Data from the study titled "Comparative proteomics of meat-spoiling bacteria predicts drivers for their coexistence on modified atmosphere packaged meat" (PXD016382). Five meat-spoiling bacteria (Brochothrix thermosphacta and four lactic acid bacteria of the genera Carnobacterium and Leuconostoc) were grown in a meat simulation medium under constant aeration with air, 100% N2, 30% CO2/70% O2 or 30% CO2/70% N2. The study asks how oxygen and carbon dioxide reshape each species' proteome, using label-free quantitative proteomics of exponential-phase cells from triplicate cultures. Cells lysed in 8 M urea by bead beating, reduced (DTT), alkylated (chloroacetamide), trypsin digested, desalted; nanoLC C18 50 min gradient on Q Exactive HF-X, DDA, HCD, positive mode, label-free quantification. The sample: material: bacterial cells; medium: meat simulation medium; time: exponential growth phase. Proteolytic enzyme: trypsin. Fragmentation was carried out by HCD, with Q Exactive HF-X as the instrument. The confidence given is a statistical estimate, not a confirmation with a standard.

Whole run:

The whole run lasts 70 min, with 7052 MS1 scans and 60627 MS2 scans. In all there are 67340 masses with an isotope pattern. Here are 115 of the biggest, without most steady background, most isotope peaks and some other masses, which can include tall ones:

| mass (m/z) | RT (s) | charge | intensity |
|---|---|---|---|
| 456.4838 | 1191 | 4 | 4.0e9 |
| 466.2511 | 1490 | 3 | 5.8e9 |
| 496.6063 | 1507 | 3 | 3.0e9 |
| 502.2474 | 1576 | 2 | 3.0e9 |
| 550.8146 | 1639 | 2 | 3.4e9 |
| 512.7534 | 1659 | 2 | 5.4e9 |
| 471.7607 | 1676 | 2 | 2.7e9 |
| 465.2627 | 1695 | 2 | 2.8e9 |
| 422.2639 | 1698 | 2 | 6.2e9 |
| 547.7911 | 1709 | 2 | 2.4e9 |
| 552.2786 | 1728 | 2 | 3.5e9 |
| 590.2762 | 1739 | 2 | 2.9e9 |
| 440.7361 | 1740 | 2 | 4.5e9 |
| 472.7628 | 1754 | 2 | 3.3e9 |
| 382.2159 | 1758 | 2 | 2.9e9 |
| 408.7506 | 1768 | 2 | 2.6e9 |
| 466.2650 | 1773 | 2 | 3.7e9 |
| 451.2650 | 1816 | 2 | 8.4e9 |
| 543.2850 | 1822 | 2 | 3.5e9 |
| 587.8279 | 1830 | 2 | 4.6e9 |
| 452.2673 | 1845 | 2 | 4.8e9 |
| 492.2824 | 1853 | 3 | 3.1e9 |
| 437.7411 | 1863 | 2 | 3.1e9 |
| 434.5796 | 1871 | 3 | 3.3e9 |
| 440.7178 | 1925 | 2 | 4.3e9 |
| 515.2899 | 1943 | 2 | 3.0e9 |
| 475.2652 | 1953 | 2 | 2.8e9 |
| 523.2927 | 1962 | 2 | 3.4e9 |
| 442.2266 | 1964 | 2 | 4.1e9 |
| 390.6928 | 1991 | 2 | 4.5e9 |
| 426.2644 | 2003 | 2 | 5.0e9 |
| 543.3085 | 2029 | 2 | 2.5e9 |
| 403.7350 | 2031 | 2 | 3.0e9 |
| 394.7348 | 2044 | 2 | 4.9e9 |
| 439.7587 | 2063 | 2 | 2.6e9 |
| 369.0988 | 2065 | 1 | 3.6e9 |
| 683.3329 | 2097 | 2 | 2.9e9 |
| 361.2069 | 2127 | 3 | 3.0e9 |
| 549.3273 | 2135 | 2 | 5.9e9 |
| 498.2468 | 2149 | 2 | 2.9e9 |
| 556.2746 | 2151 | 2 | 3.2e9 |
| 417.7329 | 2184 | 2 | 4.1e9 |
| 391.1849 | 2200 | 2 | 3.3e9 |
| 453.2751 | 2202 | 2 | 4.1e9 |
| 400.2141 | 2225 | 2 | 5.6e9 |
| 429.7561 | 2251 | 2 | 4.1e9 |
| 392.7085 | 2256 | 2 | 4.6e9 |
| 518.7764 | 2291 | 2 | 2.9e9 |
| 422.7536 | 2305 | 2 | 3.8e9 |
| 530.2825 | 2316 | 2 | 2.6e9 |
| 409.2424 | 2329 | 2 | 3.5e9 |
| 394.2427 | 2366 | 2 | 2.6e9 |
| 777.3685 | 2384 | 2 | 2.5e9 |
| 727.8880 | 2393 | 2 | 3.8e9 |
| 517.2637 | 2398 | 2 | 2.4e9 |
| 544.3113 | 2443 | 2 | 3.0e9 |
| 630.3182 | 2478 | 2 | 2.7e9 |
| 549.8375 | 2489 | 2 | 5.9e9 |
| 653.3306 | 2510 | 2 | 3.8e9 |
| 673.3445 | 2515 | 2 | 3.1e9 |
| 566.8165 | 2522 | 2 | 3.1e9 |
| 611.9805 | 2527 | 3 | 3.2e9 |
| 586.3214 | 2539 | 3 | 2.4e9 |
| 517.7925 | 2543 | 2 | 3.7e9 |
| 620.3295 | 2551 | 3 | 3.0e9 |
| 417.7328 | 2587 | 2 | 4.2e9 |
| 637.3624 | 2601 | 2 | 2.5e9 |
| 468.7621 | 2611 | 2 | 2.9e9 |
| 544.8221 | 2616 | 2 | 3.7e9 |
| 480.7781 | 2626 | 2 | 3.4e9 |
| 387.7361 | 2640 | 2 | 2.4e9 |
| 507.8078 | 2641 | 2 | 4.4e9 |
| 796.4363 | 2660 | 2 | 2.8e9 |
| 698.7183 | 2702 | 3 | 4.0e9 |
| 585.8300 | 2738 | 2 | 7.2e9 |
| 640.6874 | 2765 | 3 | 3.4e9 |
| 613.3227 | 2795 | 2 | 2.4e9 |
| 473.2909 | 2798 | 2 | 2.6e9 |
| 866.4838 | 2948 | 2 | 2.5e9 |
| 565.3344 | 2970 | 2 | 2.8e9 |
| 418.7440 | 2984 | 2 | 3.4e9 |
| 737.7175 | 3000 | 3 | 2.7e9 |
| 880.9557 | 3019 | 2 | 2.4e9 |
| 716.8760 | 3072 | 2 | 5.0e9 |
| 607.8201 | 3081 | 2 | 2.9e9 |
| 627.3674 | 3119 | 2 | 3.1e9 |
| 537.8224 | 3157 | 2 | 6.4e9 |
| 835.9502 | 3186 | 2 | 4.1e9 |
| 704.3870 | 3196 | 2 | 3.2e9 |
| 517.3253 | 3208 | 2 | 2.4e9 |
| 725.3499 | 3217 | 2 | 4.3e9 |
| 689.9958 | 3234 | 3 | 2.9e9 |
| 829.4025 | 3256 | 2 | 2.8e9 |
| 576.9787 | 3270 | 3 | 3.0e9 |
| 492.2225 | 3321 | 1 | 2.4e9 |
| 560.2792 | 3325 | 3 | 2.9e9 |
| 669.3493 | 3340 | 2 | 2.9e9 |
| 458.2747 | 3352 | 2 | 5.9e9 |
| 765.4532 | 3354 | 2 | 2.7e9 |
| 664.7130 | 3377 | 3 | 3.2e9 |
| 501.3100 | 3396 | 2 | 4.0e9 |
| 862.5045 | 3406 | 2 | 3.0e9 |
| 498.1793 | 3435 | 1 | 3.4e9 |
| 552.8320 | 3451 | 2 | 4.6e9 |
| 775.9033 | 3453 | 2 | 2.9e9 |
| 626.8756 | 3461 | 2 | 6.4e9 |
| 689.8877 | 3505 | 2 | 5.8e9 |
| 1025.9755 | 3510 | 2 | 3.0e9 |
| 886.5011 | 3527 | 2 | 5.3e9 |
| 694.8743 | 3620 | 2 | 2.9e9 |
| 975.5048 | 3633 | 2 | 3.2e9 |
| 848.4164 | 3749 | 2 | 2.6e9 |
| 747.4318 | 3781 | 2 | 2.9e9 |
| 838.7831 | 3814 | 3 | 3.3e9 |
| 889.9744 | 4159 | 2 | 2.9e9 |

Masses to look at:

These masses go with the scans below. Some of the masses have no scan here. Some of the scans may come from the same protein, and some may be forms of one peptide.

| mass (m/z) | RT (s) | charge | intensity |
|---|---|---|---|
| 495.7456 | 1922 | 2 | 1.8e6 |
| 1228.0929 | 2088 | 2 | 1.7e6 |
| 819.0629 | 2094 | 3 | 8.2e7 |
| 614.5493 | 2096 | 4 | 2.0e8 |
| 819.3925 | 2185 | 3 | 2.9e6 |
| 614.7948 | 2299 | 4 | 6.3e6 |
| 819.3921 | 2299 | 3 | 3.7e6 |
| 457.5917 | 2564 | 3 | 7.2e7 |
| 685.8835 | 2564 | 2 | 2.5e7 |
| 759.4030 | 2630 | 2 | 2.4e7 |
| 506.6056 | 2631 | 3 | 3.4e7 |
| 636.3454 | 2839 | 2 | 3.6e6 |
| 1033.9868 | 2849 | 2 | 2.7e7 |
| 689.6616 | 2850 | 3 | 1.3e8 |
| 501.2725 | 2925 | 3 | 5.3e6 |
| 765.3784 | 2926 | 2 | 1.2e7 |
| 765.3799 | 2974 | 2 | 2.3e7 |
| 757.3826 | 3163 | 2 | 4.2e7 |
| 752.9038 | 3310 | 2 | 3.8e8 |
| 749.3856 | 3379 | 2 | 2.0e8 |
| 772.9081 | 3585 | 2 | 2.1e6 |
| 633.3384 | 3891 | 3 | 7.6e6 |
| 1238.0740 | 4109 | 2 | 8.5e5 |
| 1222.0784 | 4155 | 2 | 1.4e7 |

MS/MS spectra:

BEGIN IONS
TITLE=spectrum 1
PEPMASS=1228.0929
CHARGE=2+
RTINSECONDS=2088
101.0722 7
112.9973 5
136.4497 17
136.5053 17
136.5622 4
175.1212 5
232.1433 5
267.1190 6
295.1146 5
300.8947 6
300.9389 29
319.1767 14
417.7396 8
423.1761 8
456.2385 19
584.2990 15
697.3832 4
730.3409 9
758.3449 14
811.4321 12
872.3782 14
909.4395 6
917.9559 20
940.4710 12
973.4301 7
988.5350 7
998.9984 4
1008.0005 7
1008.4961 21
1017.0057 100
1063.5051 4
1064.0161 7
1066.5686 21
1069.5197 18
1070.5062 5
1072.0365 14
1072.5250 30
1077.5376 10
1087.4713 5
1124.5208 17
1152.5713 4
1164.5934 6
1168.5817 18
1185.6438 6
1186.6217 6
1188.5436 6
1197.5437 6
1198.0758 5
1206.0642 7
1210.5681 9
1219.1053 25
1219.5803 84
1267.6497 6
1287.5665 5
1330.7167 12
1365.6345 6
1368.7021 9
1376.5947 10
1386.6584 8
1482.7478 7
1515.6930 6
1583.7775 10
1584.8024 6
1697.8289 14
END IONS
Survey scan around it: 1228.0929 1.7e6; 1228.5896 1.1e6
Best match: MYQPTHNTNTVVEENIQHSGR - 99%
Explained peaks:
101.0722,Q immonium
175.1212,y1
232.1433,y2
267.1190,a2
295.1146,b2
319.1767,y3
423.1761,b3
456.2385,y4
584.2990,y5
697.3832,y6
758.3449,b13++
811.4321,y7
872.3782,b7
909.4395,y16-NH3++
917.9559,y16++
940.4710,y8
973.4301,b8
1008.0005,y18-H2O++
1008.4961,y18-NH3++
1017.0057,y18++
1069.5197,y9
1072.0365,y19-H2O++
1072.5250,y19-NH3++
1087.4713,b9
1168.5817,y10
1188.5436,b10
1219.1053,prec-H2O++
1219.5803,prec-NH3++
1267.6497,y11
1368.7021,y12
1386.6584,b12
1482.7478,y13
1515.6930,b13
1583.7775,y14
1697.8289,y15

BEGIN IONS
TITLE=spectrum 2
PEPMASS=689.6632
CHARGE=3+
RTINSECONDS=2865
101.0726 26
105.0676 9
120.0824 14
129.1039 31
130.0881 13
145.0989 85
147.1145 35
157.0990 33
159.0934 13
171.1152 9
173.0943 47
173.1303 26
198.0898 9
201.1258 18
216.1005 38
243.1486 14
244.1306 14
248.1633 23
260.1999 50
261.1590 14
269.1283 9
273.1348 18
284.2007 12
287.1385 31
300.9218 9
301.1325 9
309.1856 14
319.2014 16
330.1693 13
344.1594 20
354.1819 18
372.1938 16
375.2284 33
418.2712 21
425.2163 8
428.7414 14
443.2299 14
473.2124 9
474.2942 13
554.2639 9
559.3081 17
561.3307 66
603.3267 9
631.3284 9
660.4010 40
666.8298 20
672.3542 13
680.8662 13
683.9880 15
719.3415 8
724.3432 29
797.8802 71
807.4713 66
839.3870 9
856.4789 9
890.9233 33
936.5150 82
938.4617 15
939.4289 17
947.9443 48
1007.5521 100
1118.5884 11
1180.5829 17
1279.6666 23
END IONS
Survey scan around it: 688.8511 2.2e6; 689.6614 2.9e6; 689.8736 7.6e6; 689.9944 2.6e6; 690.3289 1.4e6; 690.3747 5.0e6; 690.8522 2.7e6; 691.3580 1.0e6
Best match: TANWFDADRDDNLDVATK - 99%
Explained peaks:
120.0824,F immonium
129.1039,y1-H2O
130.0881,y1-NH3
145.0989,a2
147.1145,y1
159.0934,W immonium
173.0943,b2
201.1258,y4-NH3++
248.1633,y2
269.1283,b3-H2O
287.1385,b3
319.2014,y3
418.2712,y4
666.8298,y12++
683.9880,prec-NH3+++
724.3432,y13++
797.8802,y14++
890.9233,y15++
939.4289,y16-NH3++
947.9443,y16++

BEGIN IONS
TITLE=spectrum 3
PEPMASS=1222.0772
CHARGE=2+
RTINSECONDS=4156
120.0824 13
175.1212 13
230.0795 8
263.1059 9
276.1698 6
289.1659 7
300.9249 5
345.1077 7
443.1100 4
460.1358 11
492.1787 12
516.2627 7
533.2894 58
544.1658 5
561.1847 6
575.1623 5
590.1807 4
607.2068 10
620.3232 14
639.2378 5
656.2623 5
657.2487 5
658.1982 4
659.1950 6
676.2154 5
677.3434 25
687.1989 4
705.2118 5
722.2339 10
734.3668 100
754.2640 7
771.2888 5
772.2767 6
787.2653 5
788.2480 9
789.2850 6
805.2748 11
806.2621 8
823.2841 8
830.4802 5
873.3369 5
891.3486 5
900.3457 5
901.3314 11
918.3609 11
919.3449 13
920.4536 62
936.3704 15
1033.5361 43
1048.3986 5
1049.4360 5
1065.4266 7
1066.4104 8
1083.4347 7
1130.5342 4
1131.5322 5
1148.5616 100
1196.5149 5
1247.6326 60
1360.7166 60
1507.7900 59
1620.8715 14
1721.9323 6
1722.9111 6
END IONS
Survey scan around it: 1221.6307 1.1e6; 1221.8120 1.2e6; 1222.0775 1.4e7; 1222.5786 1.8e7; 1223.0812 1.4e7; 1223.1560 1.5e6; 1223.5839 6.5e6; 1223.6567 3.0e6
Best match: FDNDDDTLFLVDLWGGSPFNR - 99%
Explained peaks:
120.0824,F immonium
175.1212,y1
230.0795,internal DN
263.1059,b2
289.1659,y2
345.1077,internal DND
460.1358,internal DNDD
492.1787,b4
516.2627,y4-NH3
533.2894,y4
590.1807,b5-NH3
607.2068,b5
620.3232,y5
677.3434,y6
705.2118,b6-NH3
722.2339,b6
734.3668,y7
805.2748,b7-H2O
806.2621,b7-NH3
823.2841,b7
918.3609,b8-H2O
919.3449,b8-NH3
920.4536,y8
936.3704,b8
1033.5361,y9
1065.4266,b9-H2O
1066.4104,b9-NH3
1083.4347,b9
1131.5322,y10-NH3
1148.5616,y10
1196.5149,b10
1247.6326,y11
1360.7166,y12
1507.7900,y13
1620.8715,y14
1721.9323,y15

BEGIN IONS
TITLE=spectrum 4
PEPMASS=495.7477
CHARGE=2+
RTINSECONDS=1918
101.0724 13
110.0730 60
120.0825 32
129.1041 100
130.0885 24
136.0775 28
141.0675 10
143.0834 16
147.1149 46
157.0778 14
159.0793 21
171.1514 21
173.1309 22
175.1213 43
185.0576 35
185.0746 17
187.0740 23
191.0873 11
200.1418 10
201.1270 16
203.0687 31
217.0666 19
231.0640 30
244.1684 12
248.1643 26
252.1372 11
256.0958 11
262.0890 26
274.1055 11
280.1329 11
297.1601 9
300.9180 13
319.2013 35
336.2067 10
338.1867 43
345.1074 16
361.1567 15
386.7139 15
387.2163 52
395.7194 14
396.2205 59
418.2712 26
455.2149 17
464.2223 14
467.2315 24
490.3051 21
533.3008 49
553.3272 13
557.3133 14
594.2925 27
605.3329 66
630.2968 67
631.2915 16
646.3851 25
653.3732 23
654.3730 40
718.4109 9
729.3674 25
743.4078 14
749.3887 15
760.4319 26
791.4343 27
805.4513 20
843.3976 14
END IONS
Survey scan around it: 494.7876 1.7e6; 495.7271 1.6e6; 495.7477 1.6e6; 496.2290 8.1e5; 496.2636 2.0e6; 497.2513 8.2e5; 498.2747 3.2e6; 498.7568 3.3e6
Against scan 2, this peptide measures about 1076.49 Da lighter. Recurring here: scan 2's y1, y2, y3 and y4.
Best match: DDNLDVATK - 99%
Explained peaks:
129.1041,y1-H2O
130.0885,y1-NH3
147.1149,y1
201.1270,y4-NH3++
203.0687,a2
231.0640,b2
248.1643,y2
319.2013,y3
345.1074,b3
418.2712,y4
533.3008,y5
646.3851,y6
743.4078,y7-NH3
760.4319,y7
Probably co-isolated: M(ox)NVYEYR, charge 2, m/z 495.73; its peaks: y1 175.1213, b2 262.0890, y2 338.1867, b3 361.1567, y3 467.2315, y4 630.2968, y5 729.3674

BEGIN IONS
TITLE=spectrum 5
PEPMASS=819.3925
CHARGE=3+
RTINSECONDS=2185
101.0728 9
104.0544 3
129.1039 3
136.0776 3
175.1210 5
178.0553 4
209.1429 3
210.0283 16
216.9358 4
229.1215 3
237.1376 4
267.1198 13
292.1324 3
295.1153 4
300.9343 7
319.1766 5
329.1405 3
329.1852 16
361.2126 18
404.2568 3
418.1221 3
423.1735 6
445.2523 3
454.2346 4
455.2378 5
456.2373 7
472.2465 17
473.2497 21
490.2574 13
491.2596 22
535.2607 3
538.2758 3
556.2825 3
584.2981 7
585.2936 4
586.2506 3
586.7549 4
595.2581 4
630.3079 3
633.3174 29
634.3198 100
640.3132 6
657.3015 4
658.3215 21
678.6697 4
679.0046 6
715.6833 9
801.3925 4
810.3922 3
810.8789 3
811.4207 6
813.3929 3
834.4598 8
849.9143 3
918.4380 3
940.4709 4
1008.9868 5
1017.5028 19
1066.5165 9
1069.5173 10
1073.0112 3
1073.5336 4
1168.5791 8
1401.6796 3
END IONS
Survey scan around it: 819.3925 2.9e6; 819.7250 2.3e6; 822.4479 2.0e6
Compared with scan 1, this peptide measures about 0.98 Da heavier. Recurring here: scan 1's y1, y3, y4, y5, y7, y8, y9 and y10. Moved by the same mass, divided by the ion's charge: that scan's y16++ to 918.4380, y18++ to 1017.5028.
Best match: MYQPTHN(deam)TNTVVEENIQHSGR - 60%; alternatively MYQPTHNTN(deam)TVVEENIQHSGR - 35%
Positional isomers that this scan does not fully resolve.
Explained peaks (first sequence):
101.0728,Q immonium
104.0544,M immonium
136.0776,Y immonium
175.1210,y1
229.1215,internal VE
267.1198,a2
292.1324,internal YQ
295.1153,b2
319.1766,y3
423.1735,b3
456.2373,y4
535.2607,y9++
584.2981,y5
586.2506,b10-H2O++
586.7549,b10-H2O++ 13C
595.2581,b10++
678.6697,y18+++
679.0046,y18+++ 13C
811.4207,y7
813.3929,prec-H2O+++
849.9143,y15++
918.4380,y16++
940.4709,y8
1008.9868,y18-NH3++
1017.5028,y18++
1069.5173,y9
1073.0112,y19-NH3++
1168.5791,y10

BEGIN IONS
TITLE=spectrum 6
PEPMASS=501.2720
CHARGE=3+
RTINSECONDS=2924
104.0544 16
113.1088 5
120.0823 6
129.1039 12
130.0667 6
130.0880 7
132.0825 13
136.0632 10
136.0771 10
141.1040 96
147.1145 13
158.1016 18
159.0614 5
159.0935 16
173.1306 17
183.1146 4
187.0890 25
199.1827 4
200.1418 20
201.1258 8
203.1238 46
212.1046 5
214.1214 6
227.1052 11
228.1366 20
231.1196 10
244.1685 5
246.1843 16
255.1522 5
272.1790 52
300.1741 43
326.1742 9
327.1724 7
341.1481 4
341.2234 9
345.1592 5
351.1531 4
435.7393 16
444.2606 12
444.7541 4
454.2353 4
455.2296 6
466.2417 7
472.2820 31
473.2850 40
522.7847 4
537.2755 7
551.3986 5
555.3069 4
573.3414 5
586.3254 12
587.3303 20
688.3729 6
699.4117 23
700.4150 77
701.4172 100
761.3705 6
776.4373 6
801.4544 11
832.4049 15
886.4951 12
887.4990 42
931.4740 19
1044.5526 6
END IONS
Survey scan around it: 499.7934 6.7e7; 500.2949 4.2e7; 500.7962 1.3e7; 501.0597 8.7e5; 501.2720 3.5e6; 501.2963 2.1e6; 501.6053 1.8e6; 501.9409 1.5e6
Best match: MVNLIVASHGDFAK - 99%
Explained peaks:
104.0544,M immonium
120.0823,F immonium
129.1039,y1-H2O
130.0880,y1-NH3
147.1145,y1
183.1146,y3++
200.1418,y2-H2O
201.1258,y2-NH3
203.1238,a2
231.1196,b2
345.1592,b3
466.2417,y9++
522.7847,y10++
537.2755,y5
761.3705,y7
832.4049,y8
931.4740,y9
1044.5526,y10

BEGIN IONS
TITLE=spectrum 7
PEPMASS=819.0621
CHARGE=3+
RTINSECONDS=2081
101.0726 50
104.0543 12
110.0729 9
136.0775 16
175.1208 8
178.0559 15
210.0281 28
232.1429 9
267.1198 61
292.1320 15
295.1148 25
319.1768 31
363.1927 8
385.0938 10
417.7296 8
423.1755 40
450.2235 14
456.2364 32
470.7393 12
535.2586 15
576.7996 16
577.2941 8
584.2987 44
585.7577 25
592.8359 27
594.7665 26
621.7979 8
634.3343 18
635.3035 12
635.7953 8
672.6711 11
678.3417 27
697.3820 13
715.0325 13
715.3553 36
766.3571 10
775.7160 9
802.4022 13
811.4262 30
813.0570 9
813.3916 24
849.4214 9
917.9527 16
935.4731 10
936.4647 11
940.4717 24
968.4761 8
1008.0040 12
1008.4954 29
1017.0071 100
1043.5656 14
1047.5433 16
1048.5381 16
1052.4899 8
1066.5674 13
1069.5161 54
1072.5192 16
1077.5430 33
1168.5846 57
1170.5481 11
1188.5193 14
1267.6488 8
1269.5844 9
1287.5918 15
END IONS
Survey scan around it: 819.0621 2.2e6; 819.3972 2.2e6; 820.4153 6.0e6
Same neutral mass as scan 1, at another charge and at about the same time. The peaks in common include scan 1's y6, y7, y8, y9, y10, y11, y16++ and y18++.
Best match: MYQPTHNTNTVVEENIQHSGR - 99%
Explained peaks:
101.0726,Q immonium
104.0543,M immonium
110.0729,H immonium
136.0775,Y immonium
175.1208,y1
232.1429,y2
267.1198,a2
292.1320,internal YQ
295.1148,b2
319.1768,y3
423.1755,b3
456.2364,y4
470.7393,y8++
535.2586,y9++
584.2987,y5
585.7577,b10-H2O++
594.7665,b10++
634.3343,y11++
678.3417,y18+++
697.3820,y6
811.4262,y7
813.0570,prec-H2O+++
813.3916,prec-NH3+++
849.4214,y15++
917.9527,y16++
940.4717,y8
968.4761,y17++
1008.0040,y18-H2O++
1008.4954,y18-NH3++
1017.0071,y18++
1052.4899,y9-NH3
1069.5161,y9
1072.5192,y19-NH3++
1168.5846,y10
1188.5193,b10
1267.6488,y11
1269.5844,b11-H2O
1287.5918,b11

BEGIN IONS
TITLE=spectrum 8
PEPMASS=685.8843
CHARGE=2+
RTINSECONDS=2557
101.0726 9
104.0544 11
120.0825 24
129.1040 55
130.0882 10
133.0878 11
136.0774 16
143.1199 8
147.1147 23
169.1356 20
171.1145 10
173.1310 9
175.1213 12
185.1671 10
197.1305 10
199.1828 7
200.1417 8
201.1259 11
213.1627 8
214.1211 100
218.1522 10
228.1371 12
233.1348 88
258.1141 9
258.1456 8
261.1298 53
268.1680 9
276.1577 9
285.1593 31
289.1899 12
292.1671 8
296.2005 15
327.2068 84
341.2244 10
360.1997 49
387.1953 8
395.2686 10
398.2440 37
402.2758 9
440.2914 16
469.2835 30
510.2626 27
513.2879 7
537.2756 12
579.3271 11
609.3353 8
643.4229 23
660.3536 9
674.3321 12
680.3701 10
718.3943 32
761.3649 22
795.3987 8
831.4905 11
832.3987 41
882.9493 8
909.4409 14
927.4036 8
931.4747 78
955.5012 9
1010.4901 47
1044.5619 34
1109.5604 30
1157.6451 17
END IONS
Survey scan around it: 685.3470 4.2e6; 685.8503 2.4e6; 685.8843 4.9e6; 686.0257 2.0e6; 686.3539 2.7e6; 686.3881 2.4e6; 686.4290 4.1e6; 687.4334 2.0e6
Against scan 6, the neutral mass is about 131.04 Da lighter. Recurring here: scan 6's y1, y5, y7, y8, y9 and y10. Shifted by that mass: scan 6's b3 to 214.1211 (b2 here).
Best match: VNLIVASHGDFAK - 99%
Explained peaks:
120.0825,F immonium
129.1040,y1-H2O
130.0882,y1-NH3
147.1147,y1
200.1417,y2-H2O
201.1259,y2-NH3
214.1211,b2
218.1522,y2
258.1456,internal VAS
327.2068,b3
341.2244,internal NLI
440.2914,b4
537.2756,y5
579.3271,y11++
674.3321,y6
761.3649,y7
832.3987,y8
931.4747,y9
1044.5619,y10
1157.6451,y11
Probably co-isolated: M(ox)LVTNDAVSFEK, charge 2, m/z 685.35; its peaks: b2 261.1298, y2 276.1577, b3 360.1997, y4 510.2626, y5 609.3353, y6 680.3701, y7 795.3987, y8 909.4409, y9 1010.4901, y10 1109.5604

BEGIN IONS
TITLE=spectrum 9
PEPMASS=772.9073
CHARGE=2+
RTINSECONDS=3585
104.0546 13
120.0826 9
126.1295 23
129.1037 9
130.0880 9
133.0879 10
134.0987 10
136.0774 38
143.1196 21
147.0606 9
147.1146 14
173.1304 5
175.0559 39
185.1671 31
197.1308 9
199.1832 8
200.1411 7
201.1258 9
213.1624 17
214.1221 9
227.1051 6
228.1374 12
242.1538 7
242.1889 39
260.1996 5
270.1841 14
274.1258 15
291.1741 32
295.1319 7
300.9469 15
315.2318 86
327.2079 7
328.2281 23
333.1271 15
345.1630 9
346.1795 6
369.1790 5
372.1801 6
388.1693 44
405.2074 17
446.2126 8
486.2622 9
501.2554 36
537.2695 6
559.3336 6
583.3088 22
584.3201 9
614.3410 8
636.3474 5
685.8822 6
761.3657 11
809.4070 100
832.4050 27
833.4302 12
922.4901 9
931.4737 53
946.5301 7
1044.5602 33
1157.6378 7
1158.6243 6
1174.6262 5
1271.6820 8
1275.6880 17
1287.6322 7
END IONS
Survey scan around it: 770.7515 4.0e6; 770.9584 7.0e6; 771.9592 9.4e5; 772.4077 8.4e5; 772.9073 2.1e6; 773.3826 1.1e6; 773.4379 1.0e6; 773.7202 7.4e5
Relative to scan 6, the neutral mass is about 43.01 Da heavier. Recurring here: that scan's y1, y5, y7, y8, y9 and y10. Shifted by that mass: that scan's b2 to 274.1258, b3 to 388.1693.
Best match: (carb)-MVNLIVASHGDFAK - 90%
Explained peaks:
104.0546,M immonium
120.0826,F immonium
129.1037,y1-H2O
130.0880,y1-NH3
147.0606,a1
147.1146,y1
175.0559,b1
200.1411,y2-H2O
201.1258,y2-NH3
274.1258,b2
327.2079,internal VNL
372.1801,y7-H2O++
388.1693,b3
501.2554,b4
537.2695,y5
614.3410,b5
636.3474,y12++
685.8822,y13++
761.3657,y7
832.4050,y8
931.4737,y9
1044.5602,y10
1157.6378,y11
1271.6820,y12

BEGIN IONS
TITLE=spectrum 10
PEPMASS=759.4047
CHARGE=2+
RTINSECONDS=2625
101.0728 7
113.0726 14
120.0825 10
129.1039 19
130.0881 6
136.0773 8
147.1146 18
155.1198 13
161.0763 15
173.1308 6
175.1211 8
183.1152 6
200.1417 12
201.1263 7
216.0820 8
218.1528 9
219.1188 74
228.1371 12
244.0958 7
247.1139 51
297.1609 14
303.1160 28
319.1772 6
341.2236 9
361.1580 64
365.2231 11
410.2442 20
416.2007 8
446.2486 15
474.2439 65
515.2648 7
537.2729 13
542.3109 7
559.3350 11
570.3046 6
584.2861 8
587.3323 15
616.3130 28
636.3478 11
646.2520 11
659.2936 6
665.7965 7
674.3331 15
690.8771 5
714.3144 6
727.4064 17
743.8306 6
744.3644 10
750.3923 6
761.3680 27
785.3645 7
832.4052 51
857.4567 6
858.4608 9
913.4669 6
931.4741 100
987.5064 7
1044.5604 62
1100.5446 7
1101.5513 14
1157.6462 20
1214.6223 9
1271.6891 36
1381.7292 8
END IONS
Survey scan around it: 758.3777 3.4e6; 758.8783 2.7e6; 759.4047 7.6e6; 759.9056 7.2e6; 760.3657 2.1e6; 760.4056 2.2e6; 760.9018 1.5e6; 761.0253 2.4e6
Against scan 6, this peptide measures about 16.00 Da heavier. Recurring here: scan 6's y1, y5, y7, y8, y9 and y10. Moved by the same mass: that scan's b2 to 247.1139, b3 to 361.1580.
Best match: M(ox)VNLIVASHGDFAK - 99%
Explained peaks:
120.0825,F immonium
129.1039,y1-H2O
130.0881,y1-NH3
147.1146,y1
183.1152,b2-CH4SO
200.1417,y2-H2O
201.1263,y2-NH3
218.1528,y2
219.1188,a2
228.1371,internal NL
247.1139,b2
297.1609,b3-CH4SO
341.2236,internal NLI
361.1580,b3
365.2231,y3
410.2442,b4-CH4SO
446.2486,a4
474.2439,b4
537.2729,y5
559.3350,a5
570.3046,b5-NH3
587.3323,b5
636.3478,y12++
674.3331,y6
727.4064,prec-CH4SO++
750.3923,prec-H2O++
761.3680,y7
832.4052,y8
913.4669,y9-H2O
931.4741,y9
1044.5604,y10
1157.6462,y11
1271.6891,y12

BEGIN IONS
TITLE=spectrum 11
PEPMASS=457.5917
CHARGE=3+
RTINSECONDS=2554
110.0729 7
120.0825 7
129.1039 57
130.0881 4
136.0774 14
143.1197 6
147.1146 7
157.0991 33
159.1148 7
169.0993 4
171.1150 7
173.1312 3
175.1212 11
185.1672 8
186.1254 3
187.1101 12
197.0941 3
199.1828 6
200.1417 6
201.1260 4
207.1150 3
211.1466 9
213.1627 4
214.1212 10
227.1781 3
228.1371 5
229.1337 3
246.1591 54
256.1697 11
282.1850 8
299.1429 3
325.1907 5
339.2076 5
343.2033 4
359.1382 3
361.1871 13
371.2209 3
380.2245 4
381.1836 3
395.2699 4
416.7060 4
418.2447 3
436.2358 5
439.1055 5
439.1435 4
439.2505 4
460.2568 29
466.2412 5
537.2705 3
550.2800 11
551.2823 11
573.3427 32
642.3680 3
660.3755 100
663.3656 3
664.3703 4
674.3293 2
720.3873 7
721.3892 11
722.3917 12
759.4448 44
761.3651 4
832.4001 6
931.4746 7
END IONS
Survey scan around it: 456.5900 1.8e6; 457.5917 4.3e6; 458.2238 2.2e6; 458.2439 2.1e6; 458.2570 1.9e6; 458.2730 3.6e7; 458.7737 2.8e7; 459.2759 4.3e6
Same neutral mass as scan 8, in a different charge state and at about the same time. Recurring here: scan 8's b2, y1, y5, y6, y7, y8 and y9.
Best match: VNLIVASHGDFAK - 90%
Explained peaks:
110.0729,H immonium
120.0825,F immonium
129.1039,y1-H2O
130.0881,y1-NH3
147.1146,y1
186.1254,a2
197.0941,b2-NH3
200.1417,y2-H2O
201.1260,y2-NH3
214.1212,b2
381.1836,y7++
416.7060,y8++
466.2412,y9++
537.2705,y5
674.3293,y6
761.3651,y7
832.4001,y8
931.4746,y9

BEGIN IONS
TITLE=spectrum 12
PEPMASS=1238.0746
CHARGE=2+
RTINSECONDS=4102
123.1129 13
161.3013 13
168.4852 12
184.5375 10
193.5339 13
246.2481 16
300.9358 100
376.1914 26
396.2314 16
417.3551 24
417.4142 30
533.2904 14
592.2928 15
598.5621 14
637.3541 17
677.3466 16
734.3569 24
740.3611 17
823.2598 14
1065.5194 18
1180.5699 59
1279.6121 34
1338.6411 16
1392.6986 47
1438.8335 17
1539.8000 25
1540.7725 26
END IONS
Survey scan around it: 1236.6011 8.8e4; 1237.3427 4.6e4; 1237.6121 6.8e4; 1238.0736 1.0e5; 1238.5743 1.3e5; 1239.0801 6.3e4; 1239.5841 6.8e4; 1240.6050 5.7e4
Best match: FDNDDDTLFLVDLW(diox)GGSPFNR - 40%
Explained peaks:
533.2904,y4
677.3466,y6
734.3569,y7
823.2598,b7
1065.5194,y9
1279.6121,y11
1392.6986,y12

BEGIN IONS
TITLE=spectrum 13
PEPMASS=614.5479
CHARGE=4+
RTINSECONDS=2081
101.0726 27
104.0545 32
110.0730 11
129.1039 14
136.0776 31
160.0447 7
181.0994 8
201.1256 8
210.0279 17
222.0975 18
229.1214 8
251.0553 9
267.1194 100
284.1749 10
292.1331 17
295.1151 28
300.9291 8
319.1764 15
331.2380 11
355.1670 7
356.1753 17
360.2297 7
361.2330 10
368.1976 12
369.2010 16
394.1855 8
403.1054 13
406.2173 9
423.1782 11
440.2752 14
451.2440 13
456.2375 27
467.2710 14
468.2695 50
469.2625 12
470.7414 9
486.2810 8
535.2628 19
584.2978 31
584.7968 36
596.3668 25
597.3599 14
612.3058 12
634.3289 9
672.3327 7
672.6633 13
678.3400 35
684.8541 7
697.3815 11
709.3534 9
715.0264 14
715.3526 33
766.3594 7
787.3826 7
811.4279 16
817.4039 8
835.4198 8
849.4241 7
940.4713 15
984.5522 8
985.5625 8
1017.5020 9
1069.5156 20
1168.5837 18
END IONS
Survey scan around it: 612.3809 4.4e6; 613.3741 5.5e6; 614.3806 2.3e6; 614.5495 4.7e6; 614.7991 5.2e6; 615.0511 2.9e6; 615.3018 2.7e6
The same neutral mass as scan 7, in a different charge state and at about the same time. The peaks in common include scan 7's y8, y8++, y9, y9++, y10, y11++, y15++ and y18+++.
Best match: MYQPTHNTNTVVEENIQHSGR - 99%
Explained peaks:
101.0726,Q immonium
104.0545,M immonium
110.0730,H immonium
136.0776,Y immonium
201.1256,internal TV
229.1214,internal VE
267.1194,a2
292.1331,internal YQ
295.1151,b2
319.1764,y3
406.2173,y7++
423.1782,b3
456.2375,y4
470.7414,y8++
535.2628,y9++
584.2978,y5
584.7968,y10++
612.3058,y16+++
634.3289,y11++
678.3400,y18+++
684.8541,y12++
697.3815,y6
811.4279,y7
849.4241,y15++
940.4713,y8
1069.5156,y9
1168.5837,y10

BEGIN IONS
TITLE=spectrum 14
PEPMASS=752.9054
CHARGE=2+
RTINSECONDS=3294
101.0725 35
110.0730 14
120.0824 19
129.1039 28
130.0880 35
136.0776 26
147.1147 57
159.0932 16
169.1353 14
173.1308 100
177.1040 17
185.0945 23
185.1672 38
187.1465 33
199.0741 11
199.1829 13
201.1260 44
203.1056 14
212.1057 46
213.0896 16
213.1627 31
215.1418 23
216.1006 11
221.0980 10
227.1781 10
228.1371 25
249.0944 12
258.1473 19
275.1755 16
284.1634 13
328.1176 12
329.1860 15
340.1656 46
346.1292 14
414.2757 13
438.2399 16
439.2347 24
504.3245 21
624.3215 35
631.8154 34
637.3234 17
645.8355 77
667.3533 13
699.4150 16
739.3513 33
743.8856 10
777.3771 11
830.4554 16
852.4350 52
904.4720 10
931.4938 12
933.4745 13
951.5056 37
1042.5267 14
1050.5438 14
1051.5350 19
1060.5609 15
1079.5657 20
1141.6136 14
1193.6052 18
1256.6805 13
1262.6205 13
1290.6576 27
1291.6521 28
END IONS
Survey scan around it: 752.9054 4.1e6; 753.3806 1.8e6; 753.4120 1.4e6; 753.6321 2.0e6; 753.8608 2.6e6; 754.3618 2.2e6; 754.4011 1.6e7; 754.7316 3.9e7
Best match: LTPNQVLDWYQK - 99%
Explained peaks:
101.0725,Q immonium
129.1039,y1-H2O
130.0880,y1-NH3
136.0776,Y immonium
147.1147,y1
159.0932,W immonium
187.1465,a2
215.1418,b2
258.1473,y2-NH3
275.1755,y2
340.1656,internal PNQ
438.2399,y3
439.2347,internal PNQV
624.3215,y4
637.3234,y10-NH3++
645.8355,y10++
667.3533,internal PNQVLD
739.3513,y5
852.4350,y6
951.5056,y7
1050.5438,b9-NH3
1079.5657,y8
1193.6052,y9
1290.6576,y10
1291.6521,y10 13C

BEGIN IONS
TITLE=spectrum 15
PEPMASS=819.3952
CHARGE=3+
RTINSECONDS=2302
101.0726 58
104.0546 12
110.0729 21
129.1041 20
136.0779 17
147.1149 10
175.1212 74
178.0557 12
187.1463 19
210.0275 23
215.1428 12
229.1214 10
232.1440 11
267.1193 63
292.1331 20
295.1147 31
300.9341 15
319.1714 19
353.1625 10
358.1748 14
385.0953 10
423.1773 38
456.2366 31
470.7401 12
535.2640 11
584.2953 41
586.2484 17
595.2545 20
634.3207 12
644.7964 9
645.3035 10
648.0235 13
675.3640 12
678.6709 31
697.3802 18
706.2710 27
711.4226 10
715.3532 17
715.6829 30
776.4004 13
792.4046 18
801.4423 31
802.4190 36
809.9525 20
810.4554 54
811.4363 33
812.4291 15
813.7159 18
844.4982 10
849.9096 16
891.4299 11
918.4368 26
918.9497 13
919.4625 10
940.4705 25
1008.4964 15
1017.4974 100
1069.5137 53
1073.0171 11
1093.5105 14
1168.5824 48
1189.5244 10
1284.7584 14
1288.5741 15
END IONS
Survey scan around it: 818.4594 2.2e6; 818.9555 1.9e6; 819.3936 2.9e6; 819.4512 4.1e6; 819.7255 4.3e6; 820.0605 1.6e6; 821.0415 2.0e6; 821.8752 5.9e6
Compared with scan 1, the neutral mass is about 0.99 Da heavier. The peaks in common include that scan's y3, y4, y5, y6, y7, y8, y9 and y10. Moved by the same mass, divided by the ion's charge: that scan's b10 to 1189.5244, y16++ to 918.4368, y18++ to 1017.4974.
Best match: MYQPTHN(deam)TNTVVEENIQHSGR - 90%; alternatively MYQPTHNTN(deam)TVVEENIQHSGR - 5%
Positional isomers that this scan does not fully resolve.
Explained peaks (first sequence):
101.0726,Q immonium
104.0546,M immonium
110.0729,H immonium
136.0779,Y immonium
175.1212,y1
229.1214,internal VE
232.1440,y2
267.1193,a2
292.1331,internal YQ
295.1147,b2
319.1714,y3
353.1625,internal QHS
423.1773,b3
456.2366,y4
470.7401,y8++
535.2640,y9++
584.2953,y5
586.2484,b10-H2O++
595.2545,b10++
634.3207,y11++
644.7964,b11++
645.3035,b11++ 13C
678.6709,y18+++
697.3802,y6
792.4046,y14++
811.4363,y7
813.7159,prec-NH3+++
849.9096,y15++
918.4368,y16++
940.4705,y8
1008.4964,y18-H2O++
1017.4974,y18++
1069.5137,y9
1073.0171,y19-NH3++
1168.5824,y10
1189.5244,b10
1288.5741,b11

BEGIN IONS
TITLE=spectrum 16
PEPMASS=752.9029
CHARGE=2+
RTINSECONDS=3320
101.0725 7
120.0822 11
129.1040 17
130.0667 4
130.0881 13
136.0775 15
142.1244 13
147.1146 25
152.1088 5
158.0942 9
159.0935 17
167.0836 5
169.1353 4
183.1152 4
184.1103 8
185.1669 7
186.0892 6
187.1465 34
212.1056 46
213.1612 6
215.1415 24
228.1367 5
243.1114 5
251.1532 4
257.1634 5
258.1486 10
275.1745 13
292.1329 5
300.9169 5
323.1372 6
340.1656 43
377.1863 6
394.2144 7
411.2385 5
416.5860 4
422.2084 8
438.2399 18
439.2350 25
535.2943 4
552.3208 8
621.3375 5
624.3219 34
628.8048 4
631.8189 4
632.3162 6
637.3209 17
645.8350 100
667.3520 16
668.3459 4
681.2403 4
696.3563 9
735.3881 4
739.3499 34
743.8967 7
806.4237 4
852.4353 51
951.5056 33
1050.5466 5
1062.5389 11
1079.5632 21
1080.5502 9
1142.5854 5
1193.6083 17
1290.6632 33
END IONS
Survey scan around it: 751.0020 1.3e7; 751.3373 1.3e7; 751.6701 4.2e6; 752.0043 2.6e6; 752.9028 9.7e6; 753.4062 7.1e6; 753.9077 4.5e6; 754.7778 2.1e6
The same precursor as scan 14 and at about the same time. Recurring here: scan 14's y4, y5, y6, y7, y8, y9, y10 and y10++.
Best match: LTPNQVLDWYQK - 99%
Explained peaks:
101.0725,Q immonium
129.1040,y1-H2O
130.0881,y1-NH3
136.0775,Y immonium
147.1146,y1
159.0935,W immonium
184.1103,internal PN-CO
185.1669,internal VL-CO
187.1465,a2
212.1056,internal PN
213.1612,internal VL
215.1415,b2
228.1367,internal QV
243.1114,internal NQ
257.1634,y2-H2O
258.1486,y2-NH3
275.1745,y2
292.1329,internal YQ
340.1656,internal PNQ
438.2399,y3
439.2350,internal PNQV
552.3208,internal PNQVL
624.3219,y4
637.3209,y10-NH3++
645.8350,y10++
667.3520,internal PNQVLD
696.3563,y11++
739.3499,y5
743.8967,prec-H2O++
852.4353,y6
951.5056,y7
1050.5466,b9-NH3
1062.5389,y8-NH3
1079.5632,y8
1193.6083,y9
1290.6632,y10

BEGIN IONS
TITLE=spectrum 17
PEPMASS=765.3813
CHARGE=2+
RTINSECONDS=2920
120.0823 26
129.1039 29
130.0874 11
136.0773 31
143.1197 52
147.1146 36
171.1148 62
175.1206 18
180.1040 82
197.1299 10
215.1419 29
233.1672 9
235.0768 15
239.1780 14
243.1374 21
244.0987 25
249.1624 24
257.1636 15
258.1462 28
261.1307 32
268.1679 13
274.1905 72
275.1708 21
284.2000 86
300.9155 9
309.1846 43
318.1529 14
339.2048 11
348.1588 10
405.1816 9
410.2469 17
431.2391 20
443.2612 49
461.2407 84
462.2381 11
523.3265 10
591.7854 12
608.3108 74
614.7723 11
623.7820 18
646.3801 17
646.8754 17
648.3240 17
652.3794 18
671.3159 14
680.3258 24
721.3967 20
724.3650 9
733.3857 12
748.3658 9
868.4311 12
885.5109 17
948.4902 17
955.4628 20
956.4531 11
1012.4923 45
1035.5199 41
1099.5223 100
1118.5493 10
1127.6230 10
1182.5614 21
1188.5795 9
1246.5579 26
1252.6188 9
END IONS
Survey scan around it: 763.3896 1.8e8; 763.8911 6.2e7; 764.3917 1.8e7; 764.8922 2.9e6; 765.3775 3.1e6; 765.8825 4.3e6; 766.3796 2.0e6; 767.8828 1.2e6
Best match: GILM(ox)SGSM(ox)IFGEQK - 99%
Explained peaks:
120.0823,F immonium
129.1039,y1-H2O
130.0874,y1-NH3
143.1197,a2
147.1146,y1
171.1148,b2
235.0768,internal M(ox)S
257.1636,y2-H2O
258.1462,y2-NH3
261.1307,internal LM(ox)
275.1708,y2
284.2000,b3
405.1816,internal LM(ox)SG
431.2391,b4
461.2407,y4
591.7854,y11-CH4SO++
608.3108,y5
614.7723,y11-H2O++
623.7820,y11++
648.3240,y12-CH4SO++
671.3159,y12-H2O++
680.3258,y12++
721.3967,y6
868.4311,y7
948.4902,y9-CH4SO
955.4628,y8
1012.4923,y9
1035.5199,y10-CH4SO
1099.5223,y10
1182.5614,y11-CH4SO
1246.5579,y11

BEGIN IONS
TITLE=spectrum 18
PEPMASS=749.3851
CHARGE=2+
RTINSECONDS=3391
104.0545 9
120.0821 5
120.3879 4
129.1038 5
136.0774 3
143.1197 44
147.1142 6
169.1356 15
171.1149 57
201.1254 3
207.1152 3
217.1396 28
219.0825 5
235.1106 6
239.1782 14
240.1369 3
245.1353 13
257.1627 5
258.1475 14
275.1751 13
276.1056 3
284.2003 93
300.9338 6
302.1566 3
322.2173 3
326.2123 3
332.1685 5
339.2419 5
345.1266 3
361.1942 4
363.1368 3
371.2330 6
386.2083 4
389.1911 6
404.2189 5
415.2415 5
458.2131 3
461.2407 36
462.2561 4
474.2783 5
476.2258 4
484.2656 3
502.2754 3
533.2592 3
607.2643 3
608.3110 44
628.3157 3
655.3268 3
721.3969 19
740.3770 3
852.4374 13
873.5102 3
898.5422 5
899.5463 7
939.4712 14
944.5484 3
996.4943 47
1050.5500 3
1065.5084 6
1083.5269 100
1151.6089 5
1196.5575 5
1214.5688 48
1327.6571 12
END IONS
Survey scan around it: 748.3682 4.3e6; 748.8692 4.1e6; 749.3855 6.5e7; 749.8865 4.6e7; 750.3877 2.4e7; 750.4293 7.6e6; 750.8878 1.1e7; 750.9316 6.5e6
Compared with scan 17, the neutral mass is about 31.99 Da lighter. Shared peaks include scan 17's b2, b3, y1, y2, y4, y5 and y6. Shifted by that mass: scan 17's y11 to 1214.5688.
Best match: GILMSGSMIFGEQK - 99%
Explained peaks:
104.0545,M immonium
120.0821,F immonium
129.1038,y1-H2O
143.1197,a2
147.1142,y1
171.1149,b2
217.1396,internal LM-CO
219.0825,internal MS
245.1353,internal LM
257.1627,y2-H2O
258.1475,y2-NH3
275.1751,y2
276.1056,internal MSG
284.2003,b3
332.1685,internal LMS
363.1368,internal MSGS
386.2083,y3-H2O
389.1911,internal LMSG
404.2189,y3
415.2415,b4
461.2407,y4
474.2783,a5
484.2656,b5-H2O
502.2754,b5
533.2592,y10-H2O++
608.3110,y5
628.3157,b7-H2O
655.3268,y12-H2O++
721.3969,y6
740.3770,prec-H2O++
852.4374,y7
939.4712,y8
996.4943,y9
1065.5084,y10-H2O
1083.5269,y10
1196.5575,y11-H2O
1214.5688,y11
1327.6571,y12

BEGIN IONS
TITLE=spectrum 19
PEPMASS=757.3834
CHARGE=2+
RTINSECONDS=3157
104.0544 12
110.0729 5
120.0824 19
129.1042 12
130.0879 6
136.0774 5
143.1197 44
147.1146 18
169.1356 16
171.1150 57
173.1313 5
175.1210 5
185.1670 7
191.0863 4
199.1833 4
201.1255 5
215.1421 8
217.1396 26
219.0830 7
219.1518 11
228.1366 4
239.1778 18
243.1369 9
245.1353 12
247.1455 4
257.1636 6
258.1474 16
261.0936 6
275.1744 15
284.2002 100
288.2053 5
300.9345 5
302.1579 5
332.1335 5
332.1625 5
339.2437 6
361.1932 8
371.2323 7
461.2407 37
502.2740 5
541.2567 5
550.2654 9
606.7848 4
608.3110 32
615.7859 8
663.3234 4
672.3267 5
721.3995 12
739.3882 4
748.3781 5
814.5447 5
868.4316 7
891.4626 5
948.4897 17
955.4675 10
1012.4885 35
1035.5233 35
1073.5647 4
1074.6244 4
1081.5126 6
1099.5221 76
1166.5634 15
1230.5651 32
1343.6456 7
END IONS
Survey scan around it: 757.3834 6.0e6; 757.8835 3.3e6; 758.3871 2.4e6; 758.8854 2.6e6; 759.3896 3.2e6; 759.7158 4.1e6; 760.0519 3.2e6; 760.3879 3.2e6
Against scan 17, this peptide measures about 16.00 Da lighter. Shared peaks include that scan's y2, y4, y5, y6, y7, y8, y9 and y10. Shifted by that mass, divided by the ion's charge: that scan's y11 to 1230.5651, y11++ to 615.7859, y12++ to 672.3267.
Best match: GILMSGSM(ox)IFGEQK - 99%
Explained peaks:
104.0544,M immonium
120.0824,F immonium
129.1042,y1-H2O
130.0879,y1-NH3
143.1197,a2
147.1146,y1
171.1150,b2
191.0863,internal MS-CO
217.1396,internal LM-CO
219.0830,internal MS
245.1353,internal LM
257.1636,y2-H2O
258.1474,y2-NH3
275.1744,y2
284.2002,b3
461.2407,y4
502.2740,b5
541.2567,y10-H2O++
550.2654,y10++
606.7848,y11-H2O++
608.3110,y5
615.7859,y11++
663.3234,y12-H2O++
672.3267,y12++
721.3995,y6
748.3781,prec-H2O++
868.4316,y7
891.4626,y8-CH4SO
948.4897,y9-CH4SO
955.4675,y8
1012.4885,y9
1035.5233,y10-CH4SO
1081.5126,y10-H2O
1099.5221,y10
1166.5634,y11-CH4SO
1230.5651,y11
1343.6456,y12

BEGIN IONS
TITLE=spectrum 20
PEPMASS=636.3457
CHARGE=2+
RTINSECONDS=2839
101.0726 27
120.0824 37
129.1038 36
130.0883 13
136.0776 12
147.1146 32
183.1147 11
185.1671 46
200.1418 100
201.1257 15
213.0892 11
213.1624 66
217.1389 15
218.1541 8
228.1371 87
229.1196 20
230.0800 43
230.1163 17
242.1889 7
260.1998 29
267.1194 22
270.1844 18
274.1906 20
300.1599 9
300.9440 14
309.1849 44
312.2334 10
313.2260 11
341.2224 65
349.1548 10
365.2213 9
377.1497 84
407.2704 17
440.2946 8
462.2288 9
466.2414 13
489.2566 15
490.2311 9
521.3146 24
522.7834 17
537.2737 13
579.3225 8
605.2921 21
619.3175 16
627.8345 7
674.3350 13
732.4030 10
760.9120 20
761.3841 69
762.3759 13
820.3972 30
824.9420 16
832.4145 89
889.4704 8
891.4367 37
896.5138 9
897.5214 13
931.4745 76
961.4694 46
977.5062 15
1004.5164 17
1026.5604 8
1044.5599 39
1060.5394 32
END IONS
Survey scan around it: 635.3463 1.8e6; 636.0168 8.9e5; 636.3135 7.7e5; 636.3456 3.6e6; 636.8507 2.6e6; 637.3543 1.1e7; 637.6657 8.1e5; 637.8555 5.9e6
Compared with scan 11, this peptide measures about 99.08 Da lighter. Recurring here: scan 11's y1, y5, y6, y9 and y9++.
Best match: NLIVASHGDFAK - 99%
Explained peaks:
120.0824,F immonium
129.1038,y1-H2O
130.0883,y1-NH3
147.1146,y1
200.1418,a2
201.1257,y2-NH3
218.1541,y2
228.1371,b2
313.2260,a3
341.2224,b3
365.2213,y3
440.2946,b4
466.2414,y9++
522.7834,y10++
537.2737,y5
579.3225,y11++
627.8345,prec-NH3++
674.3350,y6
889.4704,b9-H2O
931.4745,y9
1044.5599,y10

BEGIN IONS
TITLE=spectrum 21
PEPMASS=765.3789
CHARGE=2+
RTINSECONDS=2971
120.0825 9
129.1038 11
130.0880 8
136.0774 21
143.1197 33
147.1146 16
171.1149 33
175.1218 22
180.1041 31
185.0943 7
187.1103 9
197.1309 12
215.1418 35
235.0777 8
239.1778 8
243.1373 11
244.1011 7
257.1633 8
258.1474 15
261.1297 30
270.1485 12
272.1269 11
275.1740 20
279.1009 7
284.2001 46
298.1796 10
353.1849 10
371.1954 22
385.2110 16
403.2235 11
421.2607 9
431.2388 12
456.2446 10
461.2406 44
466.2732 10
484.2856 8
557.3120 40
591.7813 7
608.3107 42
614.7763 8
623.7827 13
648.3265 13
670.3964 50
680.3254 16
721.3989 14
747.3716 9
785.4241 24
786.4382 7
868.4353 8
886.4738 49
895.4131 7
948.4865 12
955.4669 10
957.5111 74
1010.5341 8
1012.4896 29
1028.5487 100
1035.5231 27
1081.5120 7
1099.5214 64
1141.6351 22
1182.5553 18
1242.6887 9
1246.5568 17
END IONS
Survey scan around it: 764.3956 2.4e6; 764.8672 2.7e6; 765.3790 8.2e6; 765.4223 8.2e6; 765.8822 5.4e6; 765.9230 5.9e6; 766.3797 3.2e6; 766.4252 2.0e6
The same precursor as scan 17. Recurring here: scan 17's y6, y7, y8, y9, y10, y11, y11++ and y12++.
Best match: GILM(ox)SGSM(ox)IFGEQK - 99%
Explained peaks:
120.0825,F immonium
129.1038,y1-H2O
130.0880,y1-NH3
143.1197,a2
147.1146,y1
171.1149,b2
257.1633,y2-H2O
258.1474,y2-NH3
275.1740,y2
284.2001,b3
431.2388,b4
461.2406,y4
591.7813,y11-CH4SO++
608.3107,y5
614.7763,y11-H2O++
623.7827,y11++
648.3265,y12-CH4SO++
680.3254,y12++
721.3989,y6
868.4353,y7
948.4865,y9-CH4SO
955.4669,y8
1012.4896,y9
1035.5231,y10-CH4SO
1081.5120,y10-H2O
1099.5214,y10
1182.5553,y11-CH4SO
1246.5568,y11

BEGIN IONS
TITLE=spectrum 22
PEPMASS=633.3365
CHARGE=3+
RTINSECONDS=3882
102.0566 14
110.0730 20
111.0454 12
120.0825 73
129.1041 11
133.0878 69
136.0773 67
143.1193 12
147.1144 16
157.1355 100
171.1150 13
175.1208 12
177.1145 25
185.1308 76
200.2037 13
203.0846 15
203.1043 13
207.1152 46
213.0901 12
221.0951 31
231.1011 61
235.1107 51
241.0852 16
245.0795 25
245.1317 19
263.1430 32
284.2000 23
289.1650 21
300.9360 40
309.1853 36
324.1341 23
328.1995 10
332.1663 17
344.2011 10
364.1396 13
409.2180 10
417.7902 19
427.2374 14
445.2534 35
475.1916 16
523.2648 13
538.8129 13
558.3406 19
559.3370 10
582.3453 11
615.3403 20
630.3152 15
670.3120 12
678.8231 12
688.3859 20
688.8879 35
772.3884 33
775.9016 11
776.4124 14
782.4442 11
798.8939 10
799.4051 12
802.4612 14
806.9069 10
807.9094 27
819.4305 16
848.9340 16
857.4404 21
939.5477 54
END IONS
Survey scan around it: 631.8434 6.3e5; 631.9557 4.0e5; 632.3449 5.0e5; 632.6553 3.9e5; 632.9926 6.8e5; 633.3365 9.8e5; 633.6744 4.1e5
Best match: not identified

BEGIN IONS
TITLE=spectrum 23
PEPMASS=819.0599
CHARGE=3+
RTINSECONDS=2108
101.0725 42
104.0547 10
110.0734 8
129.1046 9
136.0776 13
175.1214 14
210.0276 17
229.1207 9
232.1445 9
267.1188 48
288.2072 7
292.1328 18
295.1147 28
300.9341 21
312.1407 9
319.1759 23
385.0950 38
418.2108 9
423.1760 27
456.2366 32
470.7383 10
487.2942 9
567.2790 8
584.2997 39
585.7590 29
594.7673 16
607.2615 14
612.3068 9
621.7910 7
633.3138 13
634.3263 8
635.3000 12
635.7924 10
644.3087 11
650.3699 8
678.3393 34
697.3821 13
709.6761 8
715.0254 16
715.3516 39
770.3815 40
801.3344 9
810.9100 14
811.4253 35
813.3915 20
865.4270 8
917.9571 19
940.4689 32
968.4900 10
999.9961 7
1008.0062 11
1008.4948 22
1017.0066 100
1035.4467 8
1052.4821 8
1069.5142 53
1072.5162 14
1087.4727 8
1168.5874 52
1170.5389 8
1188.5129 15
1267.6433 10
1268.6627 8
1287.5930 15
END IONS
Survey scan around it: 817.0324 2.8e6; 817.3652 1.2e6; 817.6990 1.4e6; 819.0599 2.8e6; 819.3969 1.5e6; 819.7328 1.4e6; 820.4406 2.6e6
The same neutral mass as scan 13, in a different charge state and at about the same time. Recurring here: that scan's y6, y7, y8, y8++, y9, y10, y11++ and y18+++.
Best match: MYQPTHNTNTVVEENIQHSGR - 99%
Explained peaks:
101.0725,Q immonium
104.0547,M immonium
110.0734,H immonium
136.0776,Y immonium
175.1214,y1
229.1207,internal VE
232.1445,y2
267.1188,a2
292.1328,internal YQ
295.1147,b2
319.1759,y3
423.1760,b3
456.2366,y4
470.7383,y8++
584.2997,y5
585.7590,b10-H2O++
594.7673,b10++
634.3263,y11++
635.3000,b11-H2O++
635.7924,b11-NH3++
644.3087,b11++
678.3393,y18+++
697.3821,y6
811.4253,y7
813.3915,prec-NH3+++
917.9571,y16++
940.4689,y8
968.4900,y17++
1008.0062,y18-H2O++
1008.4948,y18-NH3++
1017.0066,y18++
1052.4821,y9-NH3
1069.5142,y9
1072.5162,y19-NH3++
1087.4727,b9
1168.5874,y10
1188.5129,b10
1267.6433,y11
1287.5930,b11

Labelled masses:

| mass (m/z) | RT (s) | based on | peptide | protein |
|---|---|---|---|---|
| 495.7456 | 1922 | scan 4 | DDNLDVATK | Thioredoxin family protein (A0AB35G0Y3) |
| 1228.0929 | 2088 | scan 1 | MYQPTHNTNTVVEENIQHSGR | Thioredoxin family protein (A0AB35G0Y3) |
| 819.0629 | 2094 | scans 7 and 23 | MYQPTHNTNTVVEENIQHSGR | Thioredoxin family protein (A0AB35G0Y3) |
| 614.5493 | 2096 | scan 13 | MYQPTHNTNTVVEENIQHSGR | Thioredoxin family protein (A0AB35G0Y3) |
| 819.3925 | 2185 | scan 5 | MYQPTHN(deam)TNTVVEENIQHSGR (site uncertain) | Thioredoxin family protein (A0AB35G0Y3) |
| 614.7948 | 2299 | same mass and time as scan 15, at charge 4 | MYQPTHN(deam)TNTVVEENIQHSGR (site uncertain) | Thioredoxin family protein (A0AB35G0Y3) |
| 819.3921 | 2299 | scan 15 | MYQPTHN(deam)TNTVVEENIQHSGR (site uncertain) | Thioredoxin family protein (A0AB35G0Y3) |
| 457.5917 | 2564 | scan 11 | VNLIVASHGDFAK | PTS system mannose-specific EIIAB component (A0AB35G189) |
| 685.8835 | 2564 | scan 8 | VNLIVASHGDFAK | PTS system mannose-specific EIIAB component (A0AB35G189) |
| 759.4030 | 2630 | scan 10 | M(ox)VNLIVASHGDFAK | PTS system mannose-specific EIIAB component (A0AB35G189) |
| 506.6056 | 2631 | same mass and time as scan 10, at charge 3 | M(ox)VNLIVASHGDFAK | PTS system mannose-specific EIIAB component (A0AB35G189) |
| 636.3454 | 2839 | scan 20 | NLIVASHGDFAK | PTS system mannose-specific EIIAB component (A0AB35G189) |
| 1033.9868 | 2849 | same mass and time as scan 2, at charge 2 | TANWFDADRDDNLDVATK | Thioredoxin family protein (A0AB35G0Y3) |
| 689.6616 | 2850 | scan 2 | TANWFDADRDDNLDVATK | Thioredoxin family protein (A0AB35G0Y3) |
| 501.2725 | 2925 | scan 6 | MVNLIVASHGDFAK | PTS system mannose-specific EIIAB component (A0AB35G189) |
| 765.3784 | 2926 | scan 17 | GILM(ox)SGSM(ox)IFGEQK | PTS system mannose-specific EIIAB component (A0AB35G189) |
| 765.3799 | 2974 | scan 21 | GILM(ox)SGSM(ox)IFGEQK | PTS system mannose-specific EIIAB component (A0AB35G189) |
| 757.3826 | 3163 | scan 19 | GILMSGSM(ox)IFGEQK | PTS system mannose-specific EIIAB component (A0AB35G189) |
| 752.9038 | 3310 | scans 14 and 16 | LTPNQVLDWYQK | Thioredoxin family protein (A0AB35G0Y3) |
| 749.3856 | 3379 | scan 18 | GILMSGSMIFGEQK | PTS system mannose-specific EIIAB component (A0AB35G189) |
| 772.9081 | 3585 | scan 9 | (carb)-MVNLIVASHGDFAK | PTS system mannose-specific EIIAB component (A0AB35G189) |
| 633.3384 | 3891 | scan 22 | unknown | - |
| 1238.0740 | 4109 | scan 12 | FDNDDDTLFLVDLW(diox)GGSPFNR (only a guess) | PTS system mannose-specific EIIAB component (A0AB35G189), if the peptide is right |
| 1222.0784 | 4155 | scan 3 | FDNDDDTLFLVDLWGGSPFNR | PTS system mannose-specific EIIAB component (A0AB35G189) |

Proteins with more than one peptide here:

- Scans 1, 2, 4, 5, 7, 13, 14, 15, 16 and 23: 4 peptides of Thioredoxin family protein (KII88_08845, A0AB35G0Y3). These scans cover residues 1-21, 51-68 and 95-106 of its 108 residues.
- Scans 3, 6, 8, 9, 10, 11, 17, 18, 19, 20 and 21: 5 peptides of PTS system mannose-specific EIIAB component (KII88_09040, A0AB35G189). These scans cover residues 1-28 and 55-75 of its 316 residues. Scan 12 may belong here too.